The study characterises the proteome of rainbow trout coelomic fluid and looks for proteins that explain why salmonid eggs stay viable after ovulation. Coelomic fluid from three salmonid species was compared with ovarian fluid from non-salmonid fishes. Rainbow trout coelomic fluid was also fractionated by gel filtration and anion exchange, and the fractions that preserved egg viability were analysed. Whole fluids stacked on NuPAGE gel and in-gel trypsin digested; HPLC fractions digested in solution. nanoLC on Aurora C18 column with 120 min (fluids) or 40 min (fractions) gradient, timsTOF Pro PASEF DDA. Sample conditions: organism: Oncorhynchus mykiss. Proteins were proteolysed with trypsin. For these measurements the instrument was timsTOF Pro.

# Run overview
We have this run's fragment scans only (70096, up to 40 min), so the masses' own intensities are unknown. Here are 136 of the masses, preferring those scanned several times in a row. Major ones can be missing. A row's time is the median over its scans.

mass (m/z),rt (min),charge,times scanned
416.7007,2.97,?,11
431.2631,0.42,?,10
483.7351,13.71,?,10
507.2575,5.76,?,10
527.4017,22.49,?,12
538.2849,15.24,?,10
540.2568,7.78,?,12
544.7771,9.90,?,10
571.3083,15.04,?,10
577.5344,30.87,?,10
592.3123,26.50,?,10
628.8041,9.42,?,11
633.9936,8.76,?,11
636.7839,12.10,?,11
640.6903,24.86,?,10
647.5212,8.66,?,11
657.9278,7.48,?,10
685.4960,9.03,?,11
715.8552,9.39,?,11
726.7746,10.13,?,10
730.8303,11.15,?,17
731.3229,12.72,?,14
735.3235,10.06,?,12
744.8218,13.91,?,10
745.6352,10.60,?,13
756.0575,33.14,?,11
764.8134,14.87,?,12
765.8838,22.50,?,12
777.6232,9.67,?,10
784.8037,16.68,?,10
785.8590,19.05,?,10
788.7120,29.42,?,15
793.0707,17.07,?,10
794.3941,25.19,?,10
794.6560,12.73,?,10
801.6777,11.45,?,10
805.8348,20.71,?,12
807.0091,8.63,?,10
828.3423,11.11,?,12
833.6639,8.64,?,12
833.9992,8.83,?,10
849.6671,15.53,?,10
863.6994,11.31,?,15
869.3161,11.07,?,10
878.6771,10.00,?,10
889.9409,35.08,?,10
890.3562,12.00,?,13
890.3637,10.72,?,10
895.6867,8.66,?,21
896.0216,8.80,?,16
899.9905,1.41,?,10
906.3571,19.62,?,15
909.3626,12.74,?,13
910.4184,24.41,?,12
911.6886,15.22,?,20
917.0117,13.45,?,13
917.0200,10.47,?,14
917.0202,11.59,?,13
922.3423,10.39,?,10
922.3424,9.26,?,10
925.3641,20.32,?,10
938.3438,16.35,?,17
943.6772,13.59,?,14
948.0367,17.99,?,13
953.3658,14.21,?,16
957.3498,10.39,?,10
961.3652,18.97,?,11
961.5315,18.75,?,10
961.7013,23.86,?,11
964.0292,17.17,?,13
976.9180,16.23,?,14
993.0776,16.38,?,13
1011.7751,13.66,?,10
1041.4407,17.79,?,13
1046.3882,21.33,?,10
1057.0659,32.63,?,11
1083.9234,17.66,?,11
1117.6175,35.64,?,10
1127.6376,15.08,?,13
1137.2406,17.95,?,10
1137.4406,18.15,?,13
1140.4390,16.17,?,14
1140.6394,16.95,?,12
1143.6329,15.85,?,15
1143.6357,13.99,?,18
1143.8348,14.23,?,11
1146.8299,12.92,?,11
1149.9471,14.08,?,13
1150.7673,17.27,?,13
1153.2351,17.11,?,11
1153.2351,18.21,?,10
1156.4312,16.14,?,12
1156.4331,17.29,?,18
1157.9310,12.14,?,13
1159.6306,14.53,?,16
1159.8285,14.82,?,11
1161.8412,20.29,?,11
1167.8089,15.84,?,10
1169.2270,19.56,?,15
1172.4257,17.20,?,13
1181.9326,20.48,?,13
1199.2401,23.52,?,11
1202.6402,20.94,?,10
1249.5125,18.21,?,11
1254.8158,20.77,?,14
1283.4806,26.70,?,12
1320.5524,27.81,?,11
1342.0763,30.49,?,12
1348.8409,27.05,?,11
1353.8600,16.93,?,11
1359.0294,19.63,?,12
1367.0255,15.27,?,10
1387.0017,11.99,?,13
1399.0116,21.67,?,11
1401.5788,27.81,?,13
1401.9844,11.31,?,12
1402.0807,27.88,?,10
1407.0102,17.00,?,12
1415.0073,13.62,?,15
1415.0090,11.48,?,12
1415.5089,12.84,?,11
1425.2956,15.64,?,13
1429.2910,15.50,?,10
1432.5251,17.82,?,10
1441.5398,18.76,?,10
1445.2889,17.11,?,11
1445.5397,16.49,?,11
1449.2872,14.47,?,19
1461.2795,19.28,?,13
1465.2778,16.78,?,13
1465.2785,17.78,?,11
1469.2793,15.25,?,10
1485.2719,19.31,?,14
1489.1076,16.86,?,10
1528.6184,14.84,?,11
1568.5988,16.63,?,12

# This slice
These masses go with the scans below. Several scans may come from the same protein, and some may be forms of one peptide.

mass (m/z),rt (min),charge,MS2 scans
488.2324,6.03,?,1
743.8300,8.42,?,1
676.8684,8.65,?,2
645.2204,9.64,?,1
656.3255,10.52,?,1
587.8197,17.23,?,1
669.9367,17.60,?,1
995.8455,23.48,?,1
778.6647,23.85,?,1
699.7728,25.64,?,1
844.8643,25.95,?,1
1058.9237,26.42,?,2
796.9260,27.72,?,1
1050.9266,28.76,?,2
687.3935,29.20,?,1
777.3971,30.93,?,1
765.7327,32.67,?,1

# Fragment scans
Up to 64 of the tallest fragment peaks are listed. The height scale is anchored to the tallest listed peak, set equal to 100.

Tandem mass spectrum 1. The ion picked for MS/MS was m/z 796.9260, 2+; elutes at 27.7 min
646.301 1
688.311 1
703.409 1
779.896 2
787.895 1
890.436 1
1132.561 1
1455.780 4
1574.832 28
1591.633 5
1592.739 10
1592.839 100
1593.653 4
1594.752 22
Assignments: b6 at 703.409, y8 at 890.436, y10 at 1132.561, y13 at 1455.780, prec at 1592.839
Top hit: HPILEIGNTLNTDR (prob. 60%)
From: Cathelicidin-derived antimicrobial peptide 2 (LOC118936275, A0A8C7S2B1, Oncorhynchus mykiss), if the peptide is right

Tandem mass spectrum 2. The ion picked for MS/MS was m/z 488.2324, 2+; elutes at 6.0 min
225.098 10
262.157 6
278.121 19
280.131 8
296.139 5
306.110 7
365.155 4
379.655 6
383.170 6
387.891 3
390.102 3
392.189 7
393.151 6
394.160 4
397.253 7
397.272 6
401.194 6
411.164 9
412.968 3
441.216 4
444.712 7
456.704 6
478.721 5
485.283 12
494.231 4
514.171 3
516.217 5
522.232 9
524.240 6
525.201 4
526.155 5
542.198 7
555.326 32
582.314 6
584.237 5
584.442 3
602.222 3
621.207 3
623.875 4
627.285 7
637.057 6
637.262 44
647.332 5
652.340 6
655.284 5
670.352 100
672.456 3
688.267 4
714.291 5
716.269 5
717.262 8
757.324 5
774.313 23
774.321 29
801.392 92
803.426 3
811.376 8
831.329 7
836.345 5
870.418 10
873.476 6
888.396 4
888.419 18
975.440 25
Assignments: internal SH at 225.098, a3 at 278.121, b3 at 306.110, y7-H2O++ at 392.189, y3 at 397.253, y7++ at 401.194, y8++ at 444.712, y5 at 555.326, y6-H2O at 652.340, y6 at 670.352, a7 at 688.267, b7 at 716.269, y7 at 801.392, y8-H2O at 870.418, y8 at 888.419
Top hit: SSMDASHIK (prob. 99%)
From: Complement C5 (c5, A0A8C7QHH6, Oncorhynchus mykiss)

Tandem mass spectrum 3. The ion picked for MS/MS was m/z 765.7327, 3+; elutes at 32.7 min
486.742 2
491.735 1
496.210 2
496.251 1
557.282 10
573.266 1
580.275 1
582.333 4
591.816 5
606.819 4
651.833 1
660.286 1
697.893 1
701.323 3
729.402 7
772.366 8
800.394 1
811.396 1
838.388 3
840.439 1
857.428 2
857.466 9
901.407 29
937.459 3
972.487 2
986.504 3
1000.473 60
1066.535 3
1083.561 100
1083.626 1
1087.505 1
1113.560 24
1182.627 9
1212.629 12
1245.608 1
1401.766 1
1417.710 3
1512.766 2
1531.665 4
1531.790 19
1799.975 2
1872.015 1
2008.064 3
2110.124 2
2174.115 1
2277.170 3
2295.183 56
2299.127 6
Assignments: b9-H2O++ at 491.735, b5 at 496.210, b10++ at 557.282, internal PEQFA at 573.266, y5 at 582.333, y10++ at 591.816, b11++ at 606.819, y12++ at 697.893, internal PEQFAQ at 701.323, y6 at 729.402, b7 at 772.366, y7-NH3 at 840.439, b15++ at 857.428, y7 at 857.466, b8 at 901.407, y8 at 986.504, b9 at 1000.473, y9-NH3 at 1066.535, y9 at 1083.561, b10 at 1113.560, y10 at 1182.627, b11 at 1212.629, y15 at 1799.975, y17 at 2008.064, prec at 2295.183
Top hit: DATHAYLEVIVPEQFAQHVK (prob. 99%)
From: Complement C5 (c5, A0A8C7QHH6, Oncorhynchus mykiss)

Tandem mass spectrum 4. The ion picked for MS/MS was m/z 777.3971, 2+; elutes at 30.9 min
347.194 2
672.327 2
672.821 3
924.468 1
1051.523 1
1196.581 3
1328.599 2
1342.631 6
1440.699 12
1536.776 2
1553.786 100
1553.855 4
Assignments: y3 at 347.194, y12++ at 672.327, y8 at 924.468, y11 at 1196.581, y13 at 1440.699, prec at 1553.786
Top hit: LPFGSQAEYTLEAK (prob. 90%)
From: Complement C5 (c5, A0A8C7QHH6, Oncorhynchus mykiss)

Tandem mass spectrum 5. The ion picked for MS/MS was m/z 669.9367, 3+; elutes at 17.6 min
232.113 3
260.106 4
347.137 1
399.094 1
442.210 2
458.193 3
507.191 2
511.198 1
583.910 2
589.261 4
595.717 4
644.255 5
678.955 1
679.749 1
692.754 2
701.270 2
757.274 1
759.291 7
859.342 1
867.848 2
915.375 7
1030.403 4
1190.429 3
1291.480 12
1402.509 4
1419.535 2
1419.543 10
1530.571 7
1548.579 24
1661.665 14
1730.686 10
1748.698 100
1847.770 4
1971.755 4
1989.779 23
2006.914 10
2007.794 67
Assignments: a2 at 232.113, b2 at 260.106, b3 at 347.137, b4-H2O at 442.210, y8++ at 458.193, y4 at 507.191, b5 at 589.261, y10++ at 595.717, y5 at 644.255, y12-H2O++ at 701.270, y6 at 759.291, y8 at 915.375, y9 at 1030.403, y10 at 1190.429, y11 at 1291.480, y12-NH3 at 1402.509, y12 at 1419.535, y13-H2O at 1530.571, y13 at 1548.579, y15-H2O at 1730.686, y15 at 1748.698, y16 at 1847.770, prec at 2007.794
Top hit: C(cam)VSLEQTC(cam)DGVDHC(cam)GDR (prob. 99%)
From: trypsin (cfi, E7BAR3, Oncorhynchus mykiss)

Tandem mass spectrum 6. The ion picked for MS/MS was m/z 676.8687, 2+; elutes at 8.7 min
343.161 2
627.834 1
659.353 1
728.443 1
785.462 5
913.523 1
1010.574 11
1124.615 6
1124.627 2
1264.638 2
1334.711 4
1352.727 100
Assignments: b3 at 343.161, y6 at 728.443, y7 at 785.462, y8 at 913.523, y9 at 1010.574, y10 at 1124.615, prec at 1352.727
Top hit: VENPQGSQRPLK (prob. 90%)
From: Integrin beta (GSONMT00029381001, A0A060X309, Oncorhynchus mykiss)

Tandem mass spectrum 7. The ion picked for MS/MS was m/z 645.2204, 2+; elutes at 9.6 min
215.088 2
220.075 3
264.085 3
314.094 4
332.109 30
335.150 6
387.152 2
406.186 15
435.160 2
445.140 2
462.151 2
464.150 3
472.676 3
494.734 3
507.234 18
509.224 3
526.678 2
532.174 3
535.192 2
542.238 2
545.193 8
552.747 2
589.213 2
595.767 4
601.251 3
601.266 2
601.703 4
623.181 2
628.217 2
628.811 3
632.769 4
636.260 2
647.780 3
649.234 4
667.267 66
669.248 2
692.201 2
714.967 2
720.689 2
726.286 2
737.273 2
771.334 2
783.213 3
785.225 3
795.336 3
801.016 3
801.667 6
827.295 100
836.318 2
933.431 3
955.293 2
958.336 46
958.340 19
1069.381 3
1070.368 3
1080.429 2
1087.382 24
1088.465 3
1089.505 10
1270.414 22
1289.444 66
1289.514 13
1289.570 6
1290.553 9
Assignments: b3-H2O at 314.094, b3 at 332.109, y2 at 335.150, y3 at 406.186, b4-H2O at 445.140, y4 at 507.234, y8-H2O++ at 535.192, y9++ at 601.703, b5 at 623.181, y5 at 667.267, b6 at 783.213, y6 at 827.295, b8 at 955.293, y7 at 958.336, y8-H2O at 1069.381, y8-NH3 at 1070.368, y8 at 1087.382, prec at 1289.444
Top hit: SDEMC(cam)C(cam)TAC(cam)R (prob. 99%)
From: trypsin (cfi, E7BAR3, Oncorhynchus mykiss)

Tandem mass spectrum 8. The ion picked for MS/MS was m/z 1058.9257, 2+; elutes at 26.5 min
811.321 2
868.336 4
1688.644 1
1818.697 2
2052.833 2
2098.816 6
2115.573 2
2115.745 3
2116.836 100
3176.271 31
Assignments: y7 at 811.321, y8 at 868.336, y15 at 1688.644, prec at 2116.836
Top hit: EAVEDGIM(ox)DC(cam)LGGEDEM(ox)SK (prob. 60%)
From: trypsin (cfi, E7BAR3, Oncorhynchus mykiss), if the peptide is right

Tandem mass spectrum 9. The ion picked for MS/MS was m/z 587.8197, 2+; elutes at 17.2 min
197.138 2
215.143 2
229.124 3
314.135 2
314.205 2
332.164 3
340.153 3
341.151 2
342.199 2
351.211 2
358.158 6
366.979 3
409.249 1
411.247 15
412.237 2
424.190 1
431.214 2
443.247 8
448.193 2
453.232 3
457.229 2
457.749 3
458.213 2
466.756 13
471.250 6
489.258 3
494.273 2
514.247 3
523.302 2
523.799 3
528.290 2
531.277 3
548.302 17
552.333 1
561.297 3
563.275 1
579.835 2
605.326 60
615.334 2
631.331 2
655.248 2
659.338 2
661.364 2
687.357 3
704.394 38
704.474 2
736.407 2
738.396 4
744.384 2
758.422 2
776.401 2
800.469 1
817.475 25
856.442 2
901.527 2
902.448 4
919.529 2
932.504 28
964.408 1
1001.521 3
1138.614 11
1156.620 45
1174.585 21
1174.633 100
Assignments: b3-H2O at 340.153, internal LDL at 342.199, b3 at 358.158, y7++ at 409.249, y3 at 411.247, internal VGHH at 431.214, a4 at 443.247, b4-H2O at 453.232, y8-H2O++ at 457.749, y8++ at 466.756, b4 at 471.250, y9++ at 523.302, y4-NH3 at 531.277, y4 at 548.302, y5 at 605.326, y6-NH3 at 687.357, y6 at 704.394, y7 at 817.475, y8 at 932.504, prec at 1174.633
Top hit: ELDLVGHHVR (prob. 99%)
From: Nucleobindin-1 (LOC113046650, A0A6P6JUB6, Carassius auratus)

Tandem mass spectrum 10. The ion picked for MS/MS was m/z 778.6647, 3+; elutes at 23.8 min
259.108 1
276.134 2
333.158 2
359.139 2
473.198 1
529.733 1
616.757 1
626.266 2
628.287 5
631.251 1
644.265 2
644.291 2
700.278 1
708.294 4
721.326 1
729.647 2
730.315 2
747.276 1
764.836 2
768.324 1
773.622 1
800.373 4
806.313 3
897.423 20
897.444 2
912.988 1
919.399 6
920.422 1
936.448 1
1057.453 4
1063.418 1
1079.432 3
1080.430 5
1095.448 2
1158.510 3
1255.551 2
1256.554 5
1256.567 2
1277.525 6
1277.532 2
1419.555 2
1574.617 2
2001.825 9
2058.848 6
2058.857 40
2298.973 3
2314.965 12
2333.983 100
Assignments: b2-NH3 at 259.108, b2 at 276.134, b3 at 333.158, internal C(cam)PT at 359.139, y5-H2O at 626.266, y11++ at 628.287, y5 at 644.291, y12++ at 708.294, internal PSC(cam)EIC(cam) at 747.276, y13++ at 764.836, y7 at 800.373, b7 at 806.313, y8 at 897.423, b8 at 919.399, y9 at 1057.453, b9 at 1079.432, y10 at 1158.510, y11 at 1255.551, b11 at 1277.532, b12-H2O at 1419.555, b14-NH3 at 1574.617, y17 at 2001.825, y18 at 2058.848, prec at 2333.983
Top hit: FQGPSC(cam)EIC(cam)PTC(cam)PGVC(cam)AEHK (prob. 99%)
From: Integrin beta (GSONMT00029381001, A0A060X309, Oncorhynchus mykiss)

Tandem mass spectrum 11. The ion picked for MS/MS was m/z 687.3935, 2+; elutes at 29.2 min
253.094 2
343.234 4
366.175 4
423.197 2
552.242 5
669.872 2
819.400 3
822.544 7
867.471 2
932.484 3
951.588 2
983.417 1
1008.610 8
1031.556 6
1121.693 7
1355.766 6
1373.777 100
Assignments: b2 at 253.094, y3 at 343.234, b3 at 366.175, b4 at 423.197, b5 at 552.242, b8 at 819.400, y8 at 822.544, b9 at 932.484, y9 at 951.588, y10 at 1008.610, b10 at 1031.556, y11 at 1121.693, prec at 1373.777
Top hit: DHLGEPVALVPVK (prob. 99%)
From: Complement C5 (c5, A0A8C7QHH6, Oncorhynchus mykiss)

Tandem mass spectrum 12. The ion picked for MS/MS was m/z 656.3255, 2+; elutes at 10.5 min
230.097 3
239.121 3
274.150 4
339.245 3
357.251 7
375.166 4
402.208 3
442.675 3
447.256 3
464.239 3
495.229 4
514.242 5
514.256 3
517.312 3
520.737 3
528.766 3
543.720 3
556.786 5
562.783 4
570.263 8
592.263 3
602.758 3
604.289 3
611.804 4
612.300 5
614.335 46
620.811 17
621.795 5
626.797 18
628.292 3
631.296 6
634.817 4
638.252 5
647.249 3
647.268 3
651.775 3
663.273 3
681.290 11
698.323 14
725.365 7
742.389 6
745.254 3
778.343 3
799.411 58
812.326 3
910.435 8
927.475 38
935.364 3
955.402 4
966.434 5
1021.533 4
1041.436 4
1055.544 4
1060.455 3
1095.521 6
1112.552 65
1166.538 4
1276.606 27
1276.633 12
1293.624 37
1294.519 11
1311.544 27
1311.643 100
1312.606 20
Assignments: y3 at 357.251, y8++ at 464.239, b5-H2O at 495.229, y10++ at 556.786, b6 at 570.263, y11-NH3++ at 612.300, y5 at 614.335, y11++ at 620.811, b7-NH3 at 681.290, b7 at 698.323, y6-NH3 at 725.365, y6 at 742.389, b8-NH3 at 778.343, y7 at 799.411, y8-NH3 at 910.435, y8 at 927.475, b9 at 955.402, y9 at 1055.544, y10-NH3 at 1095.521, y10 at 1112.552, prec at 1311.643
Top hit: AQGQQGQPC(cam)PLK (prob. 99%)
From: Cathelicidin-derived antimicrobial peptide 2 (LOC118936275, A0A8C7S2B1, Oncorhynchus mykiss)

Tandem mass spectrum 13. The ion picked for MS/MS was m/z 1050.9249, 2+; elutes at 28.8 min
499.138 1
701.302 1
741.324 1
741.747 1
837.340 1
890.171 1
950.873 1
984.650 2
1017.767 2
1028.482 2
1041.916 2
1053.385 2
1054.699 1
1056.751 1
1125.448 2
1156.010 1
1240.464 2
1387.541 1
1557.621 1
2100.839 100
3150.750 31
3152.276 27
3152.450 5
Assignments: y17++ at 950.873, prec-H2O++ at 1041.916, y10 at 1125.448, y11 at 1240.464, y12 at 1387.541, y14 at 1557.621, prec at 2100.839
Top hit: EAVEDGIM(ox)DC(cam)LGGEDEMSK (prob. 90%)
From: trypsin (cfi, E7BAR3, Oncorhynchus mykiss)

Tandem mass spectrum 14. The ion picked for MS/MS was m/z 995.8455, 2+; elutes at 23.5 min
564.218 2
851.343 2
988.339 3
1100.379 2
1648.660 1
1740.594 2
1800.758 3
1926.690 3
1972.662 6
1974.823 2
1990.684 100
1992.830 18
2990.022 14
Assignments: y4 at 564.218, y8 at 1100.379, y13 at 1740.594, prec at 1990.684
Top hit: YSGM(ox)FC(cam)EC(cam)DNFNC(cam)DR (prob. 60%)
From: Integrin beta (GSONMT00029381001, A0A060X309, Oncorhynchus mykiss), if the peptide is right

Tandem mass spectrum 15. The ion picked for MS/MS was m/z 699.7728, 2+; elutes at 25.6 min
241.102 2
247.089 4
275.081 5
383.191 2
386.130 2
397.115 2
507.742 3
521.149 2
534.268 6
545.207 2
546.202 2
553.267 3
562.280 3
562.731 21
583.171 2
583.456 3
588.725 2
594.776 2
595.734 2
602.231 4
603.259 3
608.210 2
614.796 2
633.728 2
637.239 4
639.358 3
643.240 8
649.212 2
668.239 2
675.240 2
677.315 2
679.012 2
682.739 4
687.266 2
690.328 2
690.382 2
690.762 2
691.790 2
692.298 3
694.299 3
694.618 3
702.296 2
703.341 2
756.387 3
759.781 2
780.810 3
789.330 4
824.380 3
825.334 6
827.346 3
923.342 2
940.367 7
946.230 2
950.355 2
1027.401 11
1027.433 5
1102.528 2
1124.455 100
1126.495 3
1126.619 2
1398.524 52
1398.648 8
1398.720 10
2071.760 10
Assignments: a2 at 247.089, b2 at 275.081, y4 at 534.268, y9++ at 562.731, prec-H2O++ at 690.762, y5 at 694.299, y6 at 825.334, y7-NH3 at 923.342, y7 at 940.367, y8 at 1027.401, y9 at 1124.455, prec at 1398.524
Top hit: NC(cam)PSDMC(cam)DMLR (prob. 90%)
From: C1q domain-containing protein (LOC110494831, A0A060YSF5, Oncorhynchus mykiss)

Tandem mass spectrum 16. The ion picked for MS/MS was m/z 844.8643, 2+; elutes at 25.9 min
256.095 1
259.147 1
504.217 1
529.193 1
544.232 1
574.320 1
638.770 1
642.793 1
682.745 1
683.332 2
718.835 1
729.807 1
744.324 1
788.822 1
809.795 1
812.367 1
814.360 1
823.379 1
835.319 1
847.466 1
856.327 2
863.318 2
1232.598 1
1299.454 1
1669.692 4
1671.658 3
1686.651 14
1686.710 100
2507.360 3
Assignments: y5 at 574.320
Top hit: SDISC(cam)EYMEAEVQK (prob. 60%)
From: Cathelicidin-derived antimicrobial peptide 2 (LOC118936275, A0A8C7S2B1, Oncorhynchus mykiss), if the peptide is right

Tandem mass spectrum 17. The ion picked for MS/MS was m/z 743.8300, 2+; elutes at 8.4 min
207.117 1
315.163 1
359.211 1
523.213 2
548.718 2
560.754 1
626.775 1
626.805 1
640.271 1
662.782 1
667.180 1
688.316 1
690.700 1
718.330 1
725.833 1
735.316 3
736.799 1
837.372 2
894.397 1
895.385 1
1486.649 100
Assignments: a2 at 207.117, y10-NH3++ at 560.754, y11++ at 626.775, prec-NH3++ at 735.316, y7 at 837.372, y8 at 894.397, prec at 1486.649
Top hit: YADKDGDC(cam)NTLSK (prob. 90%)
From: EF-hand domain-containing protein (LOC110520886, A0A8K9XW93, Oncorhynchus mykiss)

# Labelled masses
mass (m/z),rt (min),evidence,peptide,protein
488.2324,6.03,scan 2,SSMDASHIK,Complement C5 (A0A8C7QHH6)
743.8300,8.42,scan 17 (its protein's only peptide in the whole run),YADKDGDC(cam)NTLSK,EF-hand domain-containing protein (A0A8K9XW93) (rests on one peptide)
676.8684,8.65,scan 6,VENPQGSQRPLK,Integrin beta (A0A060X309)
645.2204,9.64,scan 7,SDEMC(cam)C(cam)TAC(cam)R,cfi
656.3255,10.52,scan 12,AQGQQGQPC(cam)PLK,Cathelicidin-derived antimicrobial peptide 2 (A0A8C7S2B1)
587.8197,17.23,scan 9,ELDLVGHHVR,Nucleobindin-1 (A0A6P6JUB6)
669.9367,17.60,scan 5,C(cam)VSLEQTC(cam)DGVDHC(cam)GDR,cfi
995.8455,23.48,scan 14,YSGM(ox)FC(cam)EC(cam)DNFNC(cam)DR (uncertain),"Integrin beta (A0A060X309), if the peptide is right"
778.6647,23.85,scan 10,FQGPSC(cam)EIC(cam)PTC(cam)PGVC(cam)AEHK,Integrin beta (A0A060X309)
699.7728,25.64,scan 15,NC(cam)PSDMC(cam)DMLR,C1q domain-containing protein (A0A060YSF5)
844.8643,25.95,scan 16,SDISC(cam)EYMEAEVQK (uncertain),"Cathelicidin-derived antimicrobial peptide 2 (A0A8C7S2B1), if the peptide is right"
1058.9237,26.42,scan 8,EAVEDGIM(ox)DC(cam)LGGEDEM(ox)SK (uncertain),"cfi, if the peptide is right"
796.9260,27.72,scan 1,HPILEIGNTLNTDR (uncertain),"Cathelicidin-derived antimicrobial peptide 2 (A0A8C7S2B1), if the peptide is right"
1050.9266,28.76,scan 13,EAVEDGIM(ox)DC(cam)LGGEDEMSK,cfi
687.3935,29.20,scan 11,DHLGEPVALVPVK,Complement C5 (A0A8C7QHH6)
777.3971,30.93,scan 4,LPFGSQAEYTLEAK,Complement C5 (A0A8C7QHH6)
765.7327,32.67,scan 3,DATHAYLEVIVPEQFAQHVK,Complement C5 (A0A8C7QHH6)

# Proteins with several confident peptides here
- Scans 2, 3, 4 and 11: 4 peptides of Complement C5 (c5, A0A8C7QHH6, Oncorhynchus mykiss). These scans cover residues 58-66, 96-115, 375-387 and 446-459 of its 1692 residues.
- Scans 5, 7 and 13: 3 peptides of trypsin (cfi, E7BAR3, Oncorhynchus mykiss). These scans cover residues 217-243 and 259-277 of its 581 residues. Scan 8 may belong here too.
- Scans 6 and 10: 2 peptides of Integrin beta (GSONMT00029381001, A0A060X309, Oncorhynchus mykiss). These scans cover residues 67-78 and 588-607 of its 729 residues. Scan 14 may belong here too.